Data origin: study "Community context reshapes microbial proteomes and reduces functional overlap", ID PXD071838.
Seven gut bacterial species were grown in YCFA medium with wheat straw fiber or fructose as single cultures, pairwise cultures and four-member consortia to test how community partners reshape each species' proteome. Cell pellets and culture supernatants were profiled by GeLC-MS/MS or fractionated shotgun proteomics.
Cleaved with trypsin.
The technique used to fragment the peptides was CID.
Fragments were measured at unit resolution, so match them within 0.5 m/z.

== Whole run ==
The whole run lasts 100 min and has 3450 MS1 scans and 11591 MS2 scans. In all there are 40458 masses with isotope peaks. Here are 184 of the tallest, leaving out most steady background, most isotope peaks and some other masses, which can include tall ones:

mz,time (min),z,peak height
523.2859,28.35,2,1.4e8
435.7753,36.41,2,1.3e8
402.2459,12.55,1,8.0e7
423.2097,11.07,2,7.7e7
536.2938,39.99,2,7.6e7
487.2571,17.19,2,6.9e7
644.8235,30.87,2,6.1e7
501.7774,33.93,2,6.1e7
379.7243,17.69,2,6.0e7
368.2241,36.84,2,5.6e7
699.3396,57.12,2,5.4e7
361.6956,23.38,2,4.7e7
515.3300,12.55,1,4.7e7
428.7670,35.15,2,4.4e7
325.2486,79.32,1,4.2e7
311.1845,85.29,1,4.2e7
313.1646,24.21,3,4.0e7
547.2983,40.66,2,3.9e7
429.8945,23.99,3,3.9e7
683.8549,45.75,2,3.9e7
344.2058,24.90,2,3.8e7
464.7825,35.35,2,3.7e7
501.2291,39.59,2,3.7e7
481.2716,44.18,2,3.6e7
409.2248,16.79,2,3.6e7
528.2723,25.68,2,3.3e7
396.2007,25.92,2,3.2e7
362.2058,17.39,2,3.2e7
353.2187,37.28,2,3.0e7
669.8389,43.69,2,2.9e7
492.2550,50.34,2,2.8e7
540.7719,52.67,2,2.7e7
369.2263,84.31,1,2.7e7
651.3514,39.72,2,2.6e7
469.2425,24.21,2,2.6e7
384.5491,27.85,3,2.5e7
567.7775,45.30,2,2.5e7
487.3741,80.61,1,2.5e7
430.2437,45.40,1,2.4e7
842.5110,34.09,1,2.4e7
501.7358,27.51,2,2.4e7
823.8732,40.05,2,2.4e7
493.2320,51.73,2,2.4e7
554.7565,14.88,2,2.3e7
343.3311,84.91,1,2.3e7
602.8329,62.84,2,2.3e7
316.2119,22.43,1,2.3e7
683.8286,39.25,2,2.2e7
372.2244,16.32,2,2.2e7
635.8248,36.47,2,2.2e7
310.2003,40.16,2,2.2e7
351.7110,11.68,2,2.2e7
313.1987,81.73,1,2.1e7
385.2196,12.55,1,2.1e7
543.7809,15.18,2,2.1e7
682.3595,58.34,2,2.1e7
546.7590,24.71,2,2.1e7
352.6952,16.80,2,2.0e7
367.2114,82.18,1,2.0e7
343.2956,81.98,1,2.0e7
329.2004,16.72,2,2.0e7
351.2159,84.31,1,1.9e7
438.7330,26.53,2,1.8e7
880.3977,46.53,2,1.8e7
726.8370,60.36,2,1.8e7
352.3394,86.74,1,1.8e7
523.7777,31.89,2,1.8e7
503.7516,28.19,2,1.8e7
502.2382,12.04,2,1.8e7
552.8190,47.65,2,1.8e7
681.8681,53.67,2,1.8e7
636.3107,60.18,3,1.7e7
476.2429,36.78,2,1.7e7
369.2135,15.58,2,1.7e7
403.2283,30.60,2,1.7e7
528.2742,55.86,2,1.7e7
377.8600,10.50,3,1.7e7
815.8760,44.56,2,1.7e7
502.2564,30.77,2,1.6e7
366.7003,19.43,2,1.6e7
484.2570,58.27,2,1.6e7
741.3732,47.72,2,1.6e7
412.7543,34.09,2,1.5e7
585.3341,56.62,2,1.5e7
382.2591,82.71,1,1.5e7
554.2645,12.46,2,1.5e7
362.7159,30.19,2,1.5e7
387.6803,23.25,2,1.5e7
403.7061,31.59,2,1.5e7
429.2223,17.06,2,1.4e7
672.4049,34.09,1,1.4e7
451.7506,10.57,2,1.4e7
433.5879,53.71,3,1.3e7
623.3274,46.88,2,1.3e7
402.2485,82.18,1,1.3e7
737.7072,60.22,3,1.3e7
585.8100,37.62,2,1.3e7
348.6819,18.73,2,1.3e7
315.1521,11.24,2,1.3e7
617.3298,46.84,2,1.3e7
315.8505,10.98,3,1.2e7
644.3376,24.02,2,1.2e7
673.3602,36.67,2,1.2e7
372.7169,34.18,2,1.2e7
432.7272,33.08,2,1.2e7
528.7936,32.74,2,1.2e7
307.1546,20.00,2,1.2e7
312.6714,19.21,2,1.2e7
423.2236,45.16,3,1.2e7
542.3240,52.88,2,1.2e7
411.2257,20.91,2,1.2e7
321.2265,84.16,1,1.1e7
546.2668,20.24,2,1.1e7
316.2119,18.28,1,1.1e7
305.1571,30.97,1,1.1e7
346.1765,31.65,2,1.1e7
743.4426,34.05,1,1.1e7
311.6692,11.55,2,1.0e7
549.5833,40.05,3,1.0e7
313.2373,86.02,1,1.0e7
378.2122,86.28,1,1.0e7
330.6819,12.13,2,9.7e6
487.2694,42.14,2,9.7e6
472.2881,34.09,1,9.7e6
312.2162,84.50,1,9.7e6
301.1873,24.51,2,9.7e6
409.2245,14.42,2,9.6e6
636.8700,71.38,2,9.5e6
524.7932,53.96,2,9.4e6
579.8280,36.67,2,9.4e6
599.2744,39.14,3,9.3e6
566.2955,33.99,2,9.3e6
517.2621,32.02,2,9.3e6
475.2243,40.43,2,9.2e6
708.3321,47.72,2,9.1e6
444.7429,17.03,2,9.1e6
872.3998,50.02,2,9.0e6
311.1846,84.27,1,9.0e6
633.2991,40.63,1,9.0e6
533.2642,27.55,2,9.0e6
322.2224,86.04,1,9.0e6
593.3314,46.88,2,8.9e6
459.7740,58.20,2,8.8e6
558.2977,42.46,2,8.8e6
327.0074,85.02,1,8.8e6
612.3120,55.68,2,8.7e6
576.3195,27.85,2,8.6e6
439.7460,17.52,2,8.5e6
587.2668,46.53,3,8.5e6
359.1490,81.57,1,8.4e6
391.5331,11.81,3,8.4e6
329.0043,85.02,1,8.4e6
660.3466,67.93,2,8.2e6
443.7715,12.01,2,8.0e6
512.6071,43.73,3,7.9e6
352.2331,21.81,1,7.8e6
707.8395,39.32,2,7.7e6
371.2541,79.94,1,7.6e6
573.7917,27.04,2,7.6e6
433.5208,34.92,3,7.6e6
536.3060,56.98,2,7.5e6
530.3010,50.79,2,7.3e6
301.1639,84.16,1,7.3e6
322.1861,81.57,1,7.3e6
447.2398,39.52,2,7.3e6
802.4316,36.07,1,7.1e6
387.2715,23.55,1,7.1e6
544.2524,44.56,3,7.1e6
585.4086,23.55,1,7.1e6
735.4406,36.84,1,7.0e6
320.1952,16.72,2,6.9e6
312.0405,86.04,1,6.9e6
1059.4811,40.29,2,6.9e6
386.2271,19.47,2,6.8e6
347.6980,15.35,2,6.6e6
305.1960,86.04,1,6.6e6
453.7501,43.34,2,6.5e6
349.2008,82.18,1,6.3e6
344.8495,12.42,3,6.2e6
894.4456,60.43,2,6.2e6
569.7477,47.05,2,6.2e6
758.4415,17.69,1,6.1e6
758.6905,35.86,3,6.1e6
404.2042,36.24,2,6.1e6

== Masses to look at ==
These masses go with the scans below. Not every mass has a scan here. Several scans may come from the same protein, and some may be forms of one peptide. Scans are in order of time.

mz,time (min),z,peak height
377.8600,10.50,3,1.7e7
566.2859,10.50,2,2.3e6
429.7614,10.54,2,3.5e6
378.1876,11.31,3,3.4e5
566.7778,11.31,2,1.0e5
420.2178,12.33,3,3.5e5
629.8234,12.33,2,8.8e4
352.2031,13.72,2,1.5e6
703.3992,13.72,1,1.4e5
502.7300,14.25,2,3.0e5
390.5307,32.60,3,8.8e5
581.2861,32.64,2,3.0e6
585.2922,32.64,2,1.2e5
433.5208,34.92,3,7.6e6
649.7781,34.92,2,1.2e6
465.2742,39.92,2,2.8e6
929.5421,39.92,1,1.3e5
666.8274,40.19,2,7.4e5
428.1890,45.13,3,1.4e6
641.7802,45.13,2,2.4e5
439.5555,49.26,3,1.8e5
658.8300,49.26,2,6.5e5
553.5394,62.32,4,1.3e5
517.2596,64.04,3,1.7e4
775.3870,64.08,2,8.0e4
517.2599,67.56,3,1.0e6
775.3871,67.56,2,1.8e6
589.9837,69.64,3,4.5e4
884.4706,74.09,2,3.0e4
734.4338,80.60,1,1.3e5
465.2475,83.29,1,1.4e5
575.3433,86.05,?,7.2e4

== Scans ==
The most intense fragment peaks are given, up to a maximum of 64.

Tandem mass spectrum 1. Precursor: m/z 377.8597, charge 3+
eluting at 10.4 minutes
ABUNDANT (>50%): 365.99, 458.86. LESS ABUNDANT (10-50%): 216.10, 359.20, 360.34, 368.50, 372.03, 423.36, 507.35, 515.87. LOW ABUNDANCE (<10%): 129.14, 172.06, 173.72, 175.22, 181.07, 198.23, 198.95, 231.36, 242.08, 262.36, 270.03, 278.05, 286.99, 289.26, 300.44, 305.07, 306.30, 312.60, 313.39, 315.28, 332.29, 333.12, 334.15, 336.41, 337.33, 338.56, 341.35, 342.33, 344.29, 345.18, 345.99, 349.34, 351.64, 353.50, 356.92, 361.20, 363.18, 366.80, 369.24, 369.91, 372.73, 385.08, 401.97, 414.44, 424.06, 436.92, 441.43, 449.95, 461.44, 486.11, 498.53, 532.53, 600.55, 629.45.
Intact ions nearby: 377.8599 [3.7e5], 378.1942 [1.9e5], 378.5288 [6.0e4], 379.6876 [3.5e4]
Peak identities:
- 629.45: y6
- 315.28: y6^2+
- 365.99: y7^2+ +T
- 423.36: y8^2+ +D
- 458.86: y9^2+ +A
- 515.87: y10^2+ +N
- 216.10: b2 +TN
- 286.99: b3 +A
- 449.95: y9-18^2+
- 372.03: prec-18^3+
Suggested sequence: TNADTPADAKK
Posterior probability: 0.99
Runners-up: none in contention

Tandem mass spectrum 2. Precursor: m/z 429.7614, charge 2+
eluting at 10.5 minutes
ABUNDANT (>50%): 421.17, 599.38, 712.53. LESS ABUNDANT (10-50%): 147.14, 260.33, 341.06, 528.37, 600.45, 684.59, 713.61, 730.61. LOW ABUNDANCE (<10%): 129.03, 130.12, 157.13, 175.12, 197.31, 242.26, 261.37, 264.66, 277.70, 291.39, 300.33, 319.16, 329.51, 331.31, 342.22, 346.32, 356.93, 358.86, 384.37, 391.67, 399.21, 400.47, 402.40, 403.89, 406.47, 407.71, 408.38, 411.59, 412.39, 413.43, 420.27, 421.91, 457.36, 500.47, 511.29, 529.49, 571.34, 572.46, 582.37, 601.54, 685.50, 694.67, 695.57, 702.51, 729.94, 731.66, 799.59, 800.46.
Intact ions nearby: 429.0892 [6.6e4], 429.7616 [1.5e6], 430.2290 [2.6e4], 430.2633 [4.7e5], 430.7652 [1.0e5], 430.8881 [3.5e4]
Peak identities:
- 147.14: y1 +K
- 260.33: y2 +L
- 331.31: y3 +A
- 402.40: y4 +A
- 702.51: y7 +TAQ
- 457.36: b4
- 528.37: b5 +A
- 599.38: b6 +A
- 712.53: b7 +L
- 242.26: y2-18
- 582.37: b6-17
- 695.57: b7-17
- 500.47: a5
- 684.59: a7 or y7-18
- 421.17: prec-18^2+
- 529.49: b5 iso1
- 600.45: b6 iso1
- 713.61: b7 iso1
Suggested sequence: RTAQAALK
Posterior probability: 0.99
Runners-up: none in contention

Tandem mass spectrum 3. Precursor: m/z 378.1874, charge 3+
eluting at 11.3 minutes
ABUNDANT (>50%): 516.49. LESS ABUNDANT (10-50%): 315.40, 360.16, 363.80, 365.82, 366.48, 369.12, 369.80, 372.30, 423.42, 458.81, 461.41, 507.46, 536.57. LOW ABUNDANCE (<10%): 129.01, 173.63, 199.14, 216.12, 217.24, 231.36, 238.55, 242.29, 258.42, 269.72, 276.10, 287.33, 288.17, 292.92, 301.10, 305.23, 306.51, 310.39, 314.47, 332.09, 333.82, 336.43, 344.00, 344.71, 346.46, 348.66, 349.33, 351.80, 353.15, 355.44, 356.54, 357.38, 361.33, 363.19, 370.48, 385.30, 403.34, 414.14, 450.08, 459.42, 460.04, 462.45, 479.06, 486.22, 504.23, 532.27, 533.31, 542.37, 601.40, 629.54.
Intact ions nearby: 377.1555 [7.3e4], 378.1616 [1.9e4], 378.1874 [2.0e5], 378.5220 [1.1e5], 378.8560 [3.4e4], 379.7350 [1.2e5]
Compared with scan 1, this peptide measures about 0.98 Da heavier. Recurring here: that scan's y6, y6^2+, y7^2+, y8^2+ and y9^2+.
Peak identities:
- 346.46: y3 +AKK
- 461.41: y4 +D
- 629.54: y6 +PA
- 315.40: y6^2+
- 365.82: y7^2+ +T
- 423.42: y8^2+ +D
- 458.81: y9^2+ +A
- 516.49: y10^2+ +N[+0.9840]
- 217.24: b2 +TN[+0.9840]
- 403.34: b4 +AD
- 601.40: b6 +TP
- 507.46: y10-18^2+
- 372.30: prec-18^3+
Suggested sequence: TN[+0.9840]ADTPADAKK
Posterior probability: 0.98
Runners-up: none in contention

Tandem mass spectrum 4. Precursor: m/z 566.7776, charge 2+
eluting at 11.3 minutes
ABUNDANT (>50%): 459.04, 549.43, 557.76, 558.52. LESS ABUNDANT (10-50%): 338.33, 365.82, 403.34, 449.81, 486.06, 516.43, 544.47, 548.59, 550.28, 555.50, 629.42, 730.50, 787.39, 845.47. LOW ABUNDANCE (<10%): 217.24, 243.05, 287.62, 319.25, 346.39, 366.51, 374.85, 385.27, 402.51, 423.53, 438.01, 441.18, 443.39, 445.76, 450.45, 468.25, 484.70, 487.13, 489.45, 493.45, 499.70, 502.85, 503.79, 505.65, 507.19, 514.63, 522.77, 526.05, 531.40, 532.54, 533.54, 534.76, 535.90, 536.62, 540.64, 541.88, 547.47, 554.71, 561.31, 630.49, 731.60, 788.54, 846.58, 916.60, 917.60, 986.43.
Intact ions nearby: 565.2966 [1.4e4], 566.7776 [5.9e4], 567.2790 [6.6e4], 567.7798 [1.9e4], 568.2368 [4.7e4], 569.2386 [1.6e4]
Same neutral mass as scan 3, in a different charge state and at about the same time. The peaks in common include scan 3's b2, b4, y3, y6, y7^2+, y9^2+ and y10^2+.
Peak identities:
- 346.39: y3 +AKK
- 629.42: y6 +PAD
- 730.50: y7 +T
- 365.82: y7^2+
- 845.47: y8 +D
- 916.60: y9 +A
- 459.04: y9^2+
- 516.43: y10^2+ +N[+0.9840]
- 217.24: b2 +TN[+0.9840]
- 403.34: b4 +AD
- 787.39: b8
- 986.43: b10 +AK
- 443.39: y4-18
- 449.81: y9-18^2+
- 385.27: b4-18
- 557.76: prec-18^2+
- 630.49: y6 iso1
- 731.60: y7 iso1
- 788.54: b8 iso1
- 846.58: y8 iso1
Suggested sequence: TN[+0.9840]ADTPADAKK
Posterior probability: 0.98
Runners-up: none in contention

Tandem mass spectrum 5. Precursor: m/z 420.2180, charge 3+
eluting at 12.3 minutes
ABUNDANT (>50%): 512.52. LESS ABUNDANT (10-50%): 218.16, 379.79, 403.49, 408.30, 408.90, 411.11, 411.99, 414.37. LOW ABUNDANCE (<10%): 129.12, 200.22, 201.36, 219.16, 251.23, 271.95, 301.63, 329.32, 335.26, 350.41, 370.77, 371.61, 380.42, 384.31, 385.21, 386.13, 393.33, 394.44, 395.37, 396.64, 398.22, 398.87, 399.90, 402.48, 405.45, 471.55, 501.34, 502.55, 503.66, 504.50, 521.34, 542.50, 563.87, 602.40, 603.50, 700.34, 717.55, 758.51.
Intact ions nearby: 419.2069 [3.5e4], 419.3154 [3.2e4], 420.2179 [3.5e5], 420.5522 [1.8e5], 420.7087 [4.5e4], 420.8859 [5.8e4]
Peak identities:
- 218.16: y2 +AK
- 501.34: y5 +PAD
- 251.23: y5^2+
- 602.40: y6 +T
- 542.50: b5
- 271.95: b5^2+
- 379.79: b7^2+ +DT
- 370.77: b7-18^2+
- 512.52: b10-18^2+
- 414.37: prec-18^3+
- 603.50: y6 iso1
Suggested sequence: VRTNADTPADAK
Posterior probability: 0.99
Runners-up: none in contention

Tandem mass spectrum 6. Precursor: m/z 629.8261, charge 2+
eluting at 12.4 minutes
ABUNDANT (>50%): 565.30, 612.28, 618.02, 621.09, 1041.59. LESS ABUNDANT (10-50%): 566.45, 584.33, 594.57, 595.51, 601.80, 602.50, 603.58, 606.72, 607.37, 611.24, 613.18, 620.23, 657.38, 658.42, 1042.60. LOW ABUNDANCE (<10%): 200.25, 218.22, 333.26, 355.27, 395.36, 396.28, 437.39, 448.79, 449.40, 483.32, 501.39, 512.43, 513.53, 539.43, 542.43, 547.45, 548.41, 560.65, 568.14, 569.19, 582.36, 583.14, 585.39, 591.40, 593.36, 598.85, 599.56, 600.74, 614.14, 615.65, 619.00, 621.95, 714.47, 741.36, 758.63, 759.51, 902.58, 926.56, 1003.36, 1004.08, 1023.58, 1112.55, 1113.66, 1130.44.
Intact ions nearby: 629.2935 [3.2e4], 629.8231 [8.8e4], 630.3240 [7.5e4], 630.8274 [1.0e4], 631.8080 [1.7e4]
Same neutral mass as scan 5, in a different charge state and at about the same time. Shared peaks include that scan's b5, y2, y5 and y6.
Peak identities:
- 218.22: y2 +AK
- 333.26: y3 +D
- 501.39: y5 +PA
- 602.50: y6 +T
- 902.58: y9 +NAD
- 542.43: b5
- 657.38: b6 +D
- 758.63: b7 +T
- 926.56: b9 +PA
- 1041.59: b10 +D
- 1112.55: b11 +A
- 200.25: y2-18
- 483.32: y5-18
- 584.33: y6-18
- 741.36: b7-17
- 1023.58: b10-18
- 621.09: prec-18^2+
- 658.42: b6 iso1
- 759.51: b7 iso1
- 1042.60: b10 iso1
- 1113.66: b11 iso1
Suggested sequence: VRTNADTPADAK
Posterior probability: 0.99
Runners-up: none in contention

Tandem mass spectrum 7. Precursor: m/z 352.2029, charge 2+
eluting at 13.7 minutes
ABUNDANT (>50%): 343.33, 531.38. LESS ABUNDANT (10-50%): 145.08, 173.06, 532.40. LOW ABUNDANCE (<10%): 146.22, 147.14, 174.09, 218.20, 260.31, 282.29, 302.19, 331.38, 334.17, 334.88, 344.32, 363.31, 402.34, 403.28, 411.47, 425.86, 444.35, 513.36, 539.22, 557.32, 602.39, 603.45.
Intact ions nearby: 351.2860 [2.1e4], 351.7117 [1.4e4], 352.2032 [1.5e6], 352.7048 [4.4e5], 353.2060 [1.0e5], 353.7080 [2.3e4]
Compared with scan 2, this peptide measures about 155.12 Da lighter. The peaks in common include scan 2's y1 and y4. Moved by the same mass: scan 2's b4 to 302.19 (b3 here).
Peak identities:
- 147.14: y1 +K
- 402.34: y4 +AAL
- 531.38: y5 +Q[+0.9840]
- 602.39: y6 +A
- 173.06: b2 +TA
- 302.19: b3 +Q[+0.9840]
- 513.36: y5-18
- 145.08: a2
- 343.33: prec-18^2+
- 403.28: y4 iso1
- 532.40: y5 iso1
- 603.45: y6 iso1
Suggested sequence: TAQ[+0.9840]AALK
Posterior probability: 0.99
Runners-up: none in contention

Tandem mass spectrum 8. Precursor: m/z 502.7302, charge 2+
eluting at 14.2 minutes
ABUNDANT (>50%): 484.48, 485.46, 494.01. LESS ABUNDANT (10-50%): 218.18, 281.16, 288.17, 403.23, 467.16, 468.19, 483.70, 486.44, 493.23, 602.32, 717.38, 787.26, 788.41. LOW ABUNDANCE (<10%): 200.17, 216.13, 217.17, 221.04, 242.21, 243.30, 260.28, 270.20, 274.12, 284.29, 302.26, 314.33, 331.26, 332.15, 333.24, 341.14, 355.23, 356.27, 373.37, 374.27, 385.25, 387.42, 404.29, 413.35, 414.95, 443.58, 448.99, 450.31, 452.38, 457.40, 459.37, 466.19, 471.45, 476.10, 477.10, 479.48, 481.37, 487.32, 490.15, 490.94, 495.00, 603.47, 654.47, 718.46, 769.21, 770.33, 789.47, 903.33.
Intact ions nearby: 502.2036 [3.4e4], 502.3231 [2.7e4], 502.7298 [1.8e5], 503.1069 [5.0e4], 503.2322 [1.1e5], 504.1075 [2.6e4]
Against scan 3, this peptide measures about 128.09 Da lighter. Recurring here: that scan's b2 and b4. Moved by the same mass, divided by the ion's charge: scan 3's y3 to 218.18 (y2 here), y4 to 333.24 (y3 here), y10^2+ to 452.38 (y9^2+ here).
Peak identities:
- 218.18: y2 +AK
- 333.24: y3 +D
- 404.29: y4 +A
- 602.32: y6 +TP
- 717.38: y7 +D
- 788.41: y8 +A
- 452.38: y9^2+ +N[+0.9840]
- 217.17: b2 +TN[+0.9840]
- 288.17: b3 +A
- 403.23: b4 +D
- 787.26: b8
- 270.20: b3-18
- 385.25: b4-18
- 494.01: prec-18^2+
- 603.47: y6 iso1
- 718.46: y7 iso1
- 789.47: y8 iso1
Suggested sequence: TN[+0.9840]ADTPADAK
Posterior probability: 0.99
Runners-up: none in contention

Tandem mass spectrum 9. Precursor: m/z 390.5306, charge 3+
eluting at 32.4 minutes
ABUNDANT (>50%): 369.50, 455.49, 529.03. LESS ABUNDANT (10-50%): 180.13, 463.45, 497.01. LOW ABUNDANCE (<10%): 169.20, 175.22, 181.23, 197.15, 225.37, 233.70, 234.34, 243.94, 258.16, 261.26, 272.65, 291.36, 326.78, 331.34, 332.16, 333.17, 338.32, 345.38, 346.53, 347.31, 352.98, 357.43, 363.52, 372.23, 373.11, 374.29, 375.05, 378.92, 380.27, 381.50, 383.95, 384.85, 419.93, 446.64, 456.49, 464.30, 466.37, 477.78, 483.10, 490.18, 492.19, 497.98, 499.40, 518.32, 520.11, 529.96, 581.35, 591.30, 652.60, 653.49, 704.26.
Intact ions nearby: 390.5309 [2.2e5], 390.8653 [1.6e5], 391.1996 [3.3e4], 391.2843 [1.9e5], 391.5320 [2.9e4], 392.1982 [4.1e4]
Peak identities:
- 338.32: y2 +YR
- 466.37: y3 +K
- 233.70: y3^2+
- 652.60: y5 +AD
- 326.78: y5^2+
- 419.93: y6^2+ +W
- 455.49: y7^2+ +A
- 529.03: y8^2+ +M[+15.9949]
- 261.26: b2 +IM[+15.9949]
- 653.49: y5 iso1
Suggested sequence: IM[+15.9949]AWADKYR
Posterior probability: 0.99
Runners-up: none in contention

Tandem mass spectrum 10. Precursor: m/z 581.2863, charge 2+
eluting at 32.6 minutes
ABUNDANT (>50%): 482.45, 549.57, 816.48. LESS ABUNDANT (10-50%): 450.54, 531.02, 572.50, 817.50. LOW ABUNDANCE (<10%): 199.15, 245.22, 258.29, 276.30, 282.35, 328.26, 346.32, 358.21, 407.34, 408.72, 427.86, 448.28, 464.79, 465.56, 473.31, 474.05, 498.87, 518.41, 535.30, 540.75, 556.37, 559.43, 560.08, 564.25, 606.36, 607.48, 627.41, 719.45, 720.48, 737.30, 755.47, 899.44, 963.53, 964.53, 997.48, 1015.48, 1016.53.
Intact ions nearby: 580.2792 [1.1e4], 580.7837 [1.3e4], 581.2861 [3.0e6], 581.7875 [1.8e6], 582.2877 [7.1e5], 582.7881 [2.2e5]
Peak identities:
- 407.34: y3 +MEK
- 535.30: y4 +Q
- 606.36: y5 +A
- 719.45: y6 +I
- 816.48: y7 +P
- 408.72: y7^2+
- 963.53: y8 +M[+15.9949]
- 482.45: y8^2+
- 531.02: y9^2+ +P
- 346.32: b3 +TPM[+15.9949]
- 556.37: b5 +PI
- 627.41: b6 +A
- 755.47: b7 +Q
- 1015.48: b9 +ME
- 473.31: y8-18^2+
- 328.26: b3-18
- 572.50: prec-18^2+
- 607.48: y5 iso1
- 720.48: y6 iso1
- 817.50: y7 iso1
- 964.53: y8 iso1
- 1016.53: b9 iso1
Suggested sequence: TPM[+15.9949]PIAQMEK
Posterior probability: 0.99
Runners-up: none in contention

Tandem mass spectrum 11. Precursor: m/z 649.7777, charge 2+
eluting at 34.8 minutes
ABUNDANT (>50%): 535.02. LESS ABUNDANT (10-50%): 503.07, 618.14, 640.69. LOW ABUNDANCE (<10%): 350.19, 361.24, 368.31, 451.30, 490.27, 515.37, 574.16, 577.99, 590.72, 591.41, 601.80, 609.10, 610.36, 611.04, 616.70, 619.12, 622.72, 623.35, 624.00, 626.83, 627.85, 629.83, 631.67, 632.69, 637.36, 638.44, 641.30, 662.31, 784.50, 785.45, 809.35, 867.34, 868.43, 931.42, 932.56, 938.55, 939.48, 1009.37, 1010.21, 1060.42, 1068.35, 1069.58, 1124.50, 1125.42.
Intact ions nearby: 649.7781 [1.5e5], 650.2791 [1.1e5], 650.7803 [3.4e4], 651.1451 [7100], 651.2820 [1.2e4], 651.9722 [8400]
Peak identities:
- 361.24: y3 +ADR
- 490.27: y4 +E
- 637.36: y5 +F
- 784.50: y6 +F
- 931.42: y7 +M[+15.9949]
- 535.02: y8^2+ +H
- 368.31: b3 +TEH
- 515.37: b4 +M[+15.9949]
- 662.31: b5 +F
- 809.35: b6 +F
- 938.55: b7 +E
- 1124.50: b9 +AD
- 350.19: b3-18
- 640.69: prec-18^2+
- 638.44: y5 iso1
- 785.45: y6 iso1
- 932.56: y7 iso1
- 939.48: b7 iso1
- 1125.42: b9 iso1
Suggested sequence: TEHM[+15.9949]FFEADR
Posterior probability: 0.99
Runners-up: none in contention

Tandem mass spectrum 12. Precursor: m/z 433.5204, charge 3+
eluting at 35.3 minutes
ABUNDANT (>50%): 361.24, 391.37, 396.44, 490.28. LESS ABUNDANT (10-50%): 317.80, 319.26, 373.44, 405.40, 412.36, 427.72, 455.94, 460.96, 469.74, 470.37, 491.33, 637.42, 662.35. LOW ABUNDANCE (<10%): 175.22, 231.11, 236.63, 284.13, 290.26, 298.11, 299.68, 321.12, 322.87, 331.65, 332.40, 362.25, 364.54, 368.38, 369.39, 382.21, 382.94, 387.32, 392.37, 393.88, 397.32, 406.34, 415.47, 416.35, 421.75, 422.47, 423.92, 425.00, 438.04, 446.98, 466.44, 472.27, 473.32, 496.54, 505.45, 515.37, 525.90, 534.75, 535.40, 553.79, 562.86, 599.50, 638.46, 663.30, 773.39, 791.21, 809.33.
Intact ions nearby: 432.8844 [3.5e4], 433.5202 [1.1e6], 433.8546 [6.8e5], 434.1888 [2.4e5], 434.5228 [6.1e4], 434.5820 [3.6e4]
Same neutral mass as scan 11, at another charge. The peaks in common include that scan's b4, b5, b6, y3, y4, y5 and y8^2+.
Peak identities:
- 175.22: y1 +R
- 290.26: y2 +D
- 361.24: y3 +A
- 490.28: y4 +E
- 637.42: y5 +F
- 319.26: y5^2+
- 466.44: y7^2+ +M[+15.9949]F
- 534.75: y8^2+ +H
- 599.50: y9^2+ +E
- 231.11: b2 +TE
- 515.37: b4 +HM[+15.9949]
- 662.35: b5 +F
- 331.65: b5^2+
- 809.33: b6 +F
- 405.40: b6^2+
- 469.74: b7^2+ +E
- 505.45: b8^2+ +A
- 562.86: b9^2+ +D
- 472.27: y4-18
- 396.44: b6-18^2+
- 460.96: b7-18^2+
- 427.72: prec-18^3+
- 362.25: y3 iso1
- 491.33: y4 iso1
- 638.46: y5 iso1
- 663.30: b5 iso1
Suggested sequence: TEHM[+15.9949]FFEADR
Posterior probability: 0.99
Runners-up: none in contention

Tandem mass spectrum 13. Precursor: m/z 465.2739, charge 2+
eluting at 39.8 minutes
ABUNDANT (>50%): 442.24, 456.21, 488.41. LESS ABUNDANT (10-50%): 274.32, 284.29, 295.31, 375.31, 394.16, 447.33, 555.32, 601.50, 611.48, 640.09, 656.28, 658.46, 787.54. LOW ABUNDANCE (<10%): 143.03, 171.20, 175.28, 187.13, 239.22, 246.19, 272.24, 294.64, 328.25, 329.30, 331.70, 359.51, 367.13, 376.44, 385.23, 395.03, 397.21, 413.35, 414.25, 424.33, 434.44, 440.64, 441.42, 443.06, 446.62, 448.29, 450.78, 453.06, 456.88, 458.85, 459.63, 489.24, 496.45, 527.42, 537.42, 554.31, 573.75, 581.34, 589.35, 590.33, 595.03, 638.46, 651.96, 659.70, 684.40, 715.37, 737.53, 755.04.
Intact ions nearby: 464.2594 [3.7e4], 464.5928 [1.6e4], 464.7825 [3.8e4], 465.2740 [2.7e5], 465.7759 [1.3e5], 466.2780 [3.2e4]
Peak identities:
- 175.28: y1 +R
- 274.32: y2 +V
- 375.31: y3 +T
- 488.41: y4 +L
- 601.50: y5 +I
- 658.46: y6 +G
- 787.54: y7 +Q[+0.9840]
- 394.16: y7^2+
- 143.03: b2 +AA
- 272.24: b3 +Q[+0.9840]
- 329.30: b4 +G
- 442.24: b5 +I
- 555.32: b6 +L
- 656.28: b7 +T
- 424.33: b5-18
- 537.42: b6-18
- 638.46: b7-18
- 737.53: b8-18
- 414.25: a5
- 456.21: prec-18^2+
- 376.44: y3 iso1
- 443.06: b5 iso1
- 489.24: y4 iso1
Suggested sequence: AAQ[+0.9840]GILTVR
Posterior probability: 0.99
Runners-up: none in contention

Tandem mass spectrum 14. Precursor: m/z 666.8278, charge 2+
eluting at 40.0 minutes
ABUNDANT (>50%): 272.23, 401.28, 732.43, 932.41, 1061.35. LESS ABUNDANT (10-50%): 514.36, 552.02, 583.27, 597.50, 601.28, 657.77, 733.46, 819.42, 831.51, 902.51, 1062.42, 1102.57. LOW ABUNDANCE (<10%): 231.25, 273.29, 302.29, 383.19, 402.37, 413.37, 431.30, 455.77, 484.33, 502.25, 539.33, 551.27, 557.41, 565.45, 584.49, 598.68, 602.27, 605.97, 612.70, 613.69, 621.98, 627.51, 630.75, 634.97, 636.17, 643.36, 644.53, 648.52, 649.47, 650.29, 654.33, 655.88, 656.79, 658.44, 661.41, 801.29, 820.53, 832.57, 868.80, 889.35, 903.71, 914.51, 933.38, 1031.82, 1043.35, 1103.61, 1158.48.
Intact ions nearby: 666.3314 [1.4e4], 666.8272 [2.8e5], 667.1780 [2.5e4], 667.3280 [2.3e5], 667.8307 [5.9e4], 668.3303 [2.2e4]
Peak identities:
- 272.23: y2 +PR
- 401.28: y3 +E
- 514.36: y4 +I
- 661.41: y5 +M[+15.9949]
- 732.43: y6 +A
- 831.51: y7 +V
- 902.51: y8 +A
- 1102.57: y10 +AE
- 552.02: y10^2+
- 231.25: b2 +TE
- 302.29: b3 +A
- 431.30: b4 +E
- 502.25: b5 +A
- 601.28: b6 +V
- 819.42: b8 +AM[+15.9949]
- 932.41: b9 +I
- 1061.35: b10 +E
- 1158.48: b11 +P
- 383.19: y3-18
- 643.36: y5-18
- 413.37: b4-18
- 484.33: b5-18
- 583.27: b6-18
- 654.33: b7-18
- 914.51: b9-18
- 657.77: prec-18^2+
- 402.37: y3 iso1
- 602.27: b6 iso1
- 733.46: y6 iso1
- 820.53: b8 iso1
- 832.57: y7 iso1
- 903.71: y8 iso1
- 933.38: b9 iso1
- 1062.42: b10 iso1
- 1103.61: y10 iso1
Suggested sequence: TEAEAVAM[+15.9949]IEPR
Posterior probability: 0.99
Runners-up: none in contention

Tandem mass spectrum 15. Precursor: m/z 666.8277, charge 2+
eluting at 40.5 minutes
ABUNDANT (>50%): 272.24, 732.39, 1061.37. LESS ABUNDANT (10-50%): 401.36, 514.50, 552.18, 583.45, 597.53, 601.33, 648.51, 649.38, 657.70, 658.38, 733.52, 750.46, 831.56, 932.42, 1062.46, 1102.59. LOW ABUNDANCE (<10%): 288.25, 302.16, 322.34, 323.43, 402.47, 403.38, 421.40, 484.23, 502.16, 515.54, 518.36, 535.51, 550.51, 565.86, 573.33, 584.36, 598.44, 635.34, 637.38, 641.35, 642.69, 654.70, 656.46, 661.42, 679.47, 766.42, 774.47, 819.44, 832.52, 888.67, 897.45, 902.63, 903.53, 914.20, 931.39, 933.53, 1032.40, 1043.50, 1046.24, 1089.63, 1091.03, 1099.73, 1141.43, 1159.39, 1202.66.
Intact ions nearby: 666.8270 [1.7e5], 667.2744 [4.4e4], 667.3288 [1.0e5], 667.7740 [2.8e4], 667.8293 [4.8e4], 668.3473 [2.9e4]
Same precursor as scan 14. Recurring here: scan 14's y3, y4, y5, y6, y7, y8, y10 and y10^2+.
Peak identities:
- 272.24: y2 +PR
- 401.36: y3 +E
- 514.50: y4 +I
- 661.42: y5 +M[+15.9949]
- 732.39: y6 +A
- 831.56: y7 +V
- 902.63: y8 +A
- 1102.59: y10 +AE
- 552.18: y10^2+
- 302.16: b3 +TEA
- 502.16: b5 +EA
- 601.33: b6 +V
- 819.44: b8 +AM[+15.9949]
- 932.42: b9 +I
- 1061.37: b10 +E
- 484.23: b5-18
- 583.45: b6-18
- 1043.50: b10-18
- 403.38: a4
- 573.33: a6
- 657.70: prec-18^2+
- 402.47: y3 iso1
- 515.54: y4 iso1
- 584.36: b6-18 iso1
- 733.52: y6 iso1
- 832.52: y7 iso1
- 903.53: y8 iso1
- 933.53: b9 iso1
- 1062.46: b10 iso1
Suggested sequence: TEAEAVAM[+15.9949]IEPR
Posterior probability: 0.99
Runners-up: none in contention

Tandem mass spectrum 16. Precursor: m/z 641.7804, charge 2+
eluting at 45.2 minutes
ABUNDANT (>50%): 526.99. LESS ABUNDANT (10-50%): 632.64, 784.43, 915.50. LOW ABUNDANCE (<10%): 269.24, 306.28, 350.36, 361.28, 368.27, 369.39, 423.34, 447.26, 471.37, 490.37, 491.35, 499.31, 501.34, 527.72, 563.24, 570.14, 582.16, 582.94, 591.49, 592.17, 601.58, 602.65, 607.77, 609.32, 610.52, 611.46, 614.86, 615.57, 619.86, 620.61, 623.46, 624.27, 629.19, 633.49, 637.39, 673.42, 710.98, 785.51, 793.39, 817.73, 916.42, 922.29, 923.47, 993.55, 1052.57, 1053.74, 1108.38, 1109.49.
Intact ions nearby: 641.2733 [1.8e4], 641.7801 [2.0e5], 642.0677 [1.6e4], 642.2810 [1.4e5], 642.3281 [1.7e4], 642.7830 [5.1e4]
Against scan 12, the neutral mass is about 15.99 Da lighter. Recurring here: that scan's y3, y4 and y5. Moved by the same mass, divided by the ion's charge: that scan's b4 to 499.31, b6 to 793.39, y8^2+ to 526.99, y9^2+ to 591.49.
Peak identities:
- 361.28: y3 +ADR
- 490.37: y4 +E
- 637.39: y5 +F
- 784.43: y6 +F
- 915.50: y7 +M
- 1052.57: y8 +H
- 526.99: y8^2+
- 591.49: y9^2+ +E
- 368.27: b3 +TEH
- 499.31: b4 +M
- 793.39: b6 +FF
- 1108.38: b9 +EAD
- 350.36: b3-18
- 471.37: a4
- 632.64: prec-18^2+
- 369.39: b3 iso1
- 491.35: y4 iso1
- 785.51: y6 iso1
- 916.42: y7 iso1
- 1053.74: y8 iso1
- 1109.49: b9 iso1
Suggested sequence: TEHMFFEADR
Posterior probability: 0.99
Runners-up: none in contention

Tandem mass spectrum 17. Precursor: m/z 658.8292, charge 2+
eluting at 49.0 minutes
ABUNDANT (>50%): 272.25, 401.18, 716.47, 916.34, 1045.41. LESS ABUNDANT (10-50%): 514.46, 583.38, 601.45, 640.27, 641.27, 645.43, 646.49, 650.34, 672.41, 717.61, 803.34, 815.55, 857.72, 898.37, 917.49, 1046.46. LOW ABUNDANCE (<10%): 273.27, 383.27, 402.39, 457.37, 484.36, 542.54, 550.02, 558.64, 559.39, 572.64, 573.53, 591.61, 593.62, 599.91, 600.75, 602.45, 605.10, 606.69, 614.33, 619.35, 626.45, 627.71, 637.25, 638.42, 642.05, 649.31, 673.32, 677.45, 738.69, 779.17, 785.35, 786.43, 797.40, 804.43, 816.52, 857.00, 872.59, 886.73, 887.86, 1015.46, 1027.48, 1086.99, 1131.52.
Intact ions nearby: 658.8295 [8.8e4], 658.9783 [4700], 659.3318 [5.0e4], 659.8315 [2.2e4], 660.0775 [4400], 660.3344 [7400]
Compared with scan 15, the neutral mass is about 16.00 Da lighter. Recurring here: scan 15's b6, y2, y3 and y4. Shifted by that mass: scan 15's b8 to 803.34, b9 to 916.34, b10 to 1045.41, y5 to 645.43, y6 to 716.47.
Peak identities:
- 272.25: y2 +PR
- 401.18: y3 +E
- 514.46: y4 +I
- 645.43: y5 +M
- 716.47: y6 +A
- 815.55: y7 +V
- 886.73: y8 +A
- 1015.46: y9 +E
- 601.45: b6
- 672.41: b7 +A
- 803.34: b8 +M
- 916.34: b9 +I
- 1045.41: b10 +E
- 383.27: y3-18
- 484.36: b5-18
- 583.38: b6-18
- 785.35: b8-18
- 898.37: b9-18
- 1027.48: b10-18
- 602.45: b6 iso1
- 646.49: y5 iso1
- 673.32: b7 iso1
- 717.61: y6 iso1
- 786.43: b8-18 iso1
- 804.43: b8 iso1
- 816.52: y7 iso1
- 917.49: b9 iso1
- 1046.46: b10 iso1
Suggested sequence: TEAEAVAMIEPR
Posterior probability: 0.99
Runners-up: none in contention

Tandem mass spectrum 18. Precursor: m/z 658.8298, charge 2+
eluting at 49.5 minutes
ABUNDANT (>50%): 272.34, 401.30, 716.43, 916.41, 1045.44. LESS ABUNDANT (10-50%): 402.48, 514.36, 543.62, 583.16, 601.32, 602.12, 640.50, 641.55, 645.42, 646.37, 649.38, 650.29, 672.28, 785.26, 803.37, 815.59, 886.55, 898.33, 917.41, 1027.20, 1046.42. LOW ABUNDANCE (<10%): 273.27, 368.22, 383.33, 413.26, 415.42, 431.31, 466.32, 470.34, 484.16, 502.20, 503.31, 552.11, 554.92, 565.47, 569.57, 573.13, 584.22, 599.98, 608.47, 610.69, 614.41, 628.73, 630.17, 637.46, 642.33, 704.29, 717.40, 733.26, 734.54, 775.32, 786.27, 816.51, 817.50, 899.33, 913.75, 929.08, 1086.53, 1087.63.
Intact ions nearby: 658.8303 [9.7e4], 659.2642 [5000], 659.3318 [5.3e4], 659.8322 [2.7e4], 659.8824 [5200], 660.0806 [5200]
The same precursor as scan 17. The peaks in common include scan 17's b10, y2, y3, y4, y5, y6, y7 and y8.
Peak identities:
- 272.34: y2 +PR
- 401.30: y3 +E
- 514.36: y4 +I
- 645.42: y5 +M
- 716.43: y6 +A
- 815.59: y7 +V
- 886.55: y8 +A
- 1086.53: y10 +AE
- 608.47: y11^2+ +E
- 431.31: b4
- 502.20: b5 +A
- 601.32: b6 +V
- 672.28: b7 +A
- 803.37: b8 +M
- 916.41: b9 +I
- 1045.44: b10 +E
- 383.33: y3-18
- 413.26: b4-18
- 484.16: b5-18
- 650.29: prec-18^2+
- 402.48: y3 iso1
- 602.12: b6 iso1
- 646.37: y5 iso1
- 717.40: y6 iso1
- 816.51: y7 iso1
- 917.41: b9 iso1
- 1046.42: b10 iso1
Suggested sequence: TEAEAVAMIEPR
Posterior probability: 0.99
Runners-up: none in contention

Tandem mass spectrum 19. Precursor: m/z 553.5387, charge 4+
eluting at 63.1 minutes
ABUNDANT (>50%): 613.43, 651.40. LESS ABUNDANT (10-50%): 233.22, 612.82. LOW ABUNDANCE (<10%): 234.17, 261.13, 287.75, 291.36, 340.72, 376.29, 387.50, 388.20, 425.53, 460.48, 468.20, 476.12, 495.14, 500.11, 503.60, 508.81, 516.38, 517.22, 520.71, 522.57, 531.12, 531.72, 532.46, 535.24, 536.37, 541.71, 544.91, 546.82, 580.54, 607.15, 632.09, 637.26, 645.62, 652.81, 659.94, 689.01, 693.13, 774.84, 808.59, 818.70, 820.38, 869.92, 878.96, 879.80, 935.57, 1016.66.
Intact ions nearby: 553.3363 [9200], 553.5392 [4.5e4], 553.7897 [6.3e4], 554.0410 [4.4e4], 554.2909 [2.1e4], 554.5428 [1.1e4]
Peak identities:
- 287.75: y5^2+
- 508.81: y9^2+
- 580.54: y15^3+
- 612.82: y16^3+ +P
- 651.40: y17^3+ +D
- 261.13: b2 +FL
- 376.29: b3 +D
- 820.38: b7
- 233.22: a2
Suggested sequence: FLDPPLHEFVPTEDADIKK
Posterior probability: 0.99
Runners-up: none in contention

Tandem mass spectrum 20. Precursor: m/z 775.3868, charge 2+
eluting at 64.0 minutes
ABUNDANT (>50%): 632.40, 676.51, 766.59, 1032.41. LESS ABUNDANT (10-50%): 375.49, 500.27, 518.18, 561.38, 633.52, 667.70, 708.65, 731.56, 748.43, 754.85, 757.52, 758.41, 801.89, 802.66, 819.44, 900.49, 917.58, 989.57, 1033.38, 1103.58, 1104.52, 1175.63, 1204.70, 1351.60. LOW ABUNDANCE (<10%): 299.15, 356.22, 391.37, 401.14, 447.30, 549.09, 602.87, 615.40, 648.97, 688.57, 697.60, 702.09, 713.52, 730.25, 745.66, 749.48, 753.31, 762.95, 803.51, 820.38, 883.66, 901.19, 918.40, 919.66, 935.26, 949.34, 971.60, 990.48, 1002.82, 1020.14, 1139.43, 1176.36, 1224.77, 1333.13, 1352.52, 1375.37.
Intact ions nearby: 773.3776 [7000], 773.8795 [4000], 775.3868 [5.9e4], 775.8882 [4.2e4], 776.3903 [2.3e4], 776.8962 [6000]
Peak identities:
- 375.49: y3 +AER
- 561.38: y4 +W
- 632.40: y5 +A
- 731.56: y6 +V
- 802.66: y7 +A
- 917.58: y8 +D
- 1032.41: y9 +D
- 1103.58: y10 +A
- 1204.70: y11 +T
- 602.87: y11^2+
- 1351.60: y12 +F
- 676.51: y12^2+
- 447.30: b4
- 518.18: b5 +A
- 748.43: b7 +DD
- 819.44: b8 +A
- 989.57: b10 +VA
- 1175.63: b11 +W
- 713.52: y6-18
- 500.27: b5-18
- 971.60: b10-18
- 900.49: b9-18 or y8-17
- 766.59: prec-18^2+
- 749.48: b7 iso1
- 803.51: y7 iso1
- 820.38: b8 iso1
- 990.48: b10 iso1
- 1033.38: y9 iso1
- 1104.52: y10 iso1
- 1352.52: y12 iso1
Suggested sequence: VVFTADDAVAWAER
Posterior probability: 0.99
Runners-up: none in contention

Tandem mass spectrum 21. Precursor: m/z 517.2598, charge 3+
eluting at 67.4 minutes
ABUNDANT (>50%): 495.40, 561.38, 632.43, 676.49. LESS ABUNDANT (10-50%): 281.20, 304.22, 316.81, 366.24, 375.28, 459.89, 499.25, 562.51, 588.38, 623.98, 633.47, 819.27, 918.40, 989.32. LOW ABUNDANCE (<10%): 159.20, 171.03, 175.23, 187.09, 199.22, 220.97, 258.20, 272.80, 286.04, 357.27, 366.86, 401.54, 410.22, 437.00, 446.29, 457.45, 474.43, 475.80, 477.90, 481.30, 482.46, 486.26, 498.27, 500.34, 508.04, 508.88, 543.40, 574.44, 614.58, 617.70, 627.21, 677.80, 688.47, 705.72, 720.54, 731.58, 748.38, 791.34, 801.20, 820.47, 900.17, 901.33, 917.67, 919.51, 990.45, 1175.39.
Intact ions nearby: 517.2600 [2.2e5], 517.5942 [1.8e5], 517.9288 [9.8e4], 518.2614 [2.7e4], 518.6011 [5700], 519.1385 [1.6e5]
Same neutral mass as scan 20, at another charge, but 3 min later. The peaks in common include that scan's b8, b10, y3, y4, y5, y6, y8 and y12^2+.
Peak identities:
- 175.23: y1 +R
- 304.22: y2 +E
- 375.28: y3 +A
- 561.38: y4 +W
- 281.20: y4^2+
- 632.43: y5 +A
- 316.81: y5^2+
- 731.58: y6 +V
- 917.67: y8 +DA
- 676.49: y12^2+
- 199.22: b2 +VV
- 748.38: b7
- 819.27: b8 +A
- 410.22: b8^2+
- 918.40: b9 +V
- 989.32: b10 +A
- 495.40: b10^2+
- 588.38: b11^2+ +W
- 623.98: b12^2+ +A
- 688.47: b13^2+ +E
- 357.27: y3-18
- 159.20: Imm-W
- 562.51: y4 iso1
- 919.51: b9 iso1
- 990.45: b10 iso1
Suggested sequence: VVFTADDAVAWAER
Posterior probability: 0.99
Runners-up: none in contention

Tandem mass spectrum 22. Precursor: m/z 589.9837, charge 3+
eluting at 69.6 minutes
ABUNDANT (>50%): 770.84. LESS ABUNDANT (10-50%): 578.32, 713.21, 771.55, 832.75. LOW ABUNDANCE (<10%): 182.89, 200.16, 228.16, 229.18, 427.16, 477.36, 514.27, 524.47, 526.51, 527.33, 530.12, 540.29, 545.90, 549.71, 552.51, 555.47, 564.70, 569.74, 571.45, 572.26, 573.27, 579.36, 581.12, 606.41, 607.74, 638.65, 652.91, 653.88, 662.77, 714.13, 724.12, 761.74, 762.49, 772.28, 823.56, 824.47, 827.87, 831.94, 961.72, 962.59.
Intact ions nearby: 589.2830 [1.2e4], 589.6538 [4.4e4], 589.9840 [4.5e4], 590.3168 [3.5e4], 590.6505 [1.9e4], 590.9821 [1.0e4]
Peak identities:
- 549.71: y10^2+
- 606.41: y11^2+ +L
- 713.21: y13^2+ +TL
- 770.84: y14^2+ +D
- 228.16: b2 +NL
- 571.45: y6-17
- 761.74: y14-18^2+
- 540.29: b5-17
- 200.16: a2
Suggested sequence: NLDTLLHPQ[+0.9840]FDAAALK
Posterior probability: 0.75
Runners-up: none in contention

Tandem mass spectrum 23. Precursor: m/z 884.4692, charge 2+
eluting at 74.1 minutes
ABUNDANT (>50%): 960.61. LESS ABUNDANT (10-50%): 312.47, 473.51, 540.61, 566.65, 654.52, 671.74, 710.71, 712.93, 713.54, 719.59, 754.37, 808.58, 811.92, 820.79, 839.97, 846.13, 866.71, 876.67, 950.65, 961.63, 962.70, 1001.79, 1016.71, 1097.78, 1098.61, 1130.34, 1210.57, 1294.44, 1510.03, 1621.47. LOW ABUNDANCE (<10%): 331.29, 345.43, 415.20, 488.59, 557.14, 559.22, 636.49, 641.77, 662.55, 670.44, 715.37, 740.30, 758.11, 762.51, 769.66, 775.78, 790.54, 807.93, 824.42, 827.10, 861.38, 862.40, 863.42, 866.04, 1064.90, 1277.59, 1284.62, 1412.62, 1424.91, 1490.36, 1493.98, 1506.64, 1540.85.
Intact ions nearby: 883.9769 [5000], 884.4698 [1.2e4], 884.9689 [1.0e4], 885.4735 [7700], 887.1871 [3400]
Peak identities:
- 331.29: y3 +ALK
- 473.51: y5 +AA
- 863.42: y8 +QFD
- 960.61: y9 +P
- 1097.78: y10 +H
- 1210.57: y11 +L
- 662.55: y12^2+ +L
- 1424.91: y13 +T
- 712.93: y13^2+
- 827.10: y15^2+ +LD
- 671.74: b6
- 808.58: b7 +H
- 719.59: b13^2+
- 654.52: b6-17
- 790.54: b7-18
- 1016.71: b9-17
- 1277.59: b11-18
- 540.61: b5-18 or y10-18^2+
- 961.63: y9 iso1
- 1098.61: y10 iso1
Suggested sequence: N[+0.9840]LDTLLHPQFDAAALK
Posterior probability: 0.90
Runners-up: NLDTLLHPQFDAAALK isolated at M+1 (prob. 0.05)
The extra dalton could be deamidation or an isotope peak.

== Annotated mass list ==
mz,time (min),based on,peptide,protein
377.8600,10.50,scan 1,TNADTPADAKK,"Pyruvate, phosphate dikinase (A0A1M5W8Z3)"
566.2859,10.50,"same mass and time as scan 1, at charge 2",TNADTPADAKK,"Pyruvate, phosphate dikinase (A0A1M5W8Z3)"
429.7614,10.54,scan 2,RTAQAALK,"Pyruvate, phosphate dikinase (A0A1M5W8Z3)"
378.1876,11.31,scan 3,TN[+0.9840]ADTPADAKK,"Pyruvate, phosphate dikinase (A0A1M5W8Z3)"
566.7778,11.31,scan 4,TN[+0.9840]ADTPADAKK,"Pyruvate, phosphate dikinase (A0A1M5W8Z3)"
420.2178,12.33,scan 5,VRTNADTPADAK,"Pyruvate, phosphate dikinase (A0A1M5W8Z3)"
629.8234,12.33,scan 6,VRTNADTPADAK,"Pyruvate, phosphate dikinase (A0A1M5W8Z3)"
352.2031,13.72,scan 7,TAQ[+0.9840]AALK,"Pyruvate, phosphate dikinase (A0A1M5W8Z3)"
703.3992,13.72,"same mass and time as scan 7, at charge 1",TAQ[+0.9840]AALK,"Pyruvate, phosphate dikinase (A0A1M5W8Z3)"
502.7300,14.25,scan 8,TN[+0.9840]ADTPADAK,"Pyruvate, phosphate dikinase (A0A1M5W8Z3)"
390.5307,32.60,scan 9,IM[+15.9949]AWADKYR,"Pyruvate, phosphate dikinase (A0A1M5W8Z3)"
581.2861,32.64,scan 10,TPM[+15.9949]PIAQMEK,"Pyruvate, phosphate dikinase (A0A1M5W8Z3)"
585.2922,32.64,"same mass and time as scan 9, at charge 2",IM[+15.9949]AWADKYR,"Pyruvate, phosphate dikinase (A0A1M5W8Z3)"
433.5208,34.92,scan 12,TEHM[+15.9949]FFEADR,"Pyruvate, phosphate dikinase (A0A1M5W8Z3)"
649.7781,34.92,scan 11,TEHM[+15.9949]FFEADR,"Pyruvate, phosphate dikinase (A0A1M5W8Z3)"
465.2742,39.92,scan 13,AAQ[+0.9840]GILTVR,"Pyruvate, phosphate dikinase (A0A1M5W8Z3)"
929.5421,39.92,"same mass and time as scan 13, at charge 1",AAQ[+0.9840]GILTVR,"Pyruvate, phosphate dikinase (A0A1M5W8Z3)"
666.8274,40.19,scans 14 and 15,TEAEAVAM[+15.9949]IEPR,"Pyruvate, phosphate dikinase (A0A1M5W8Z3)"
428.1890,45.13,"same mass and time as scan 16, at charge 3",TEHMFFEADR,"Pyruvate, phosphate dikinase (A0A1M5W8Z3)"
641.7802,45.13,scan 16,TEHMFFEADR,"Pyruvate, phosphate dikinase (A0A1M5W8Z3)"
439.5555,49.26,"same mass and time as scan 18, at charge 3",TEAEAVAMIEPR,"Pyruvate, phosphate dikinase (A0A1M5W8Z3)"
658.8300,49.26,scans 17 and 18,TEAEAVAMIEPR,"Pyruvate, phosphate dikinase (A0A1M5W8Z3)"
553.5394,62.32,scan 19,FLDPPLHEFVPTEDADIKK,"Pyruvate, phosphate dikinase (A0A1M5W8Z3)"
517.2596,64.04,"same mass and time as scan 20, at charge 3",VVFTADDAVAWAER,"Pyruvate, phosphate dikinase (A0A1M5W8Z3)"
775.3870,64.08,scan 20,VVFTADDAVAWAER,"Pyruvate, phosphate dikinase (A0A1M5W8Z3)"
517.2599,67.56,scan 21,VVFTADDAVAWAER,"Pyruvate, phosphate dikinase (A0A1M5W8Z3)"
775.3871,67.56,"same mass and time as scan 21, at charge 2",VVFTADDAVAWAER,"Pyruvate, phosphate dikinase (A0A1M5W8Z3)"
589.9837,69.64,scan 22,NLDTLLHPQ[+0.9840]FDAAALK (uncertain),"Pyruvate, phosphate dikinase (A0A1M5W8Z3), if the peptide is right"
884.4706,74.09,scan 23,N[+0.9840]LDTLLHPQFDAAALK,"Pyruvate, phosphate dikinase (A0A1M5W8Z3)"
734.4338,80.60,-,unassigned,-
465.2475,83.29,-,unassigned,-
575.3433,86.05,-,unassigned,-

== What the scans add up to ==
- Scans 1, 2, 3, 4, 5, 6, 7, 8, 9, 10, 11, 12, 13, 14, 15, 16, 17, 18, 19, 20, 21 and 23: 13 peptides of Pyruvate, phosphate dikinase (SAMN02745229_00955, A0A1M5W8Z3, Butyrivibrio fibrisolvens). These scans cover residues 290-299, 344-351, 363-390, 410-423, 444-452, 527-535, 539-551, 565-574 and 621-639 of its 879 residues. Scan 22 may belong here too.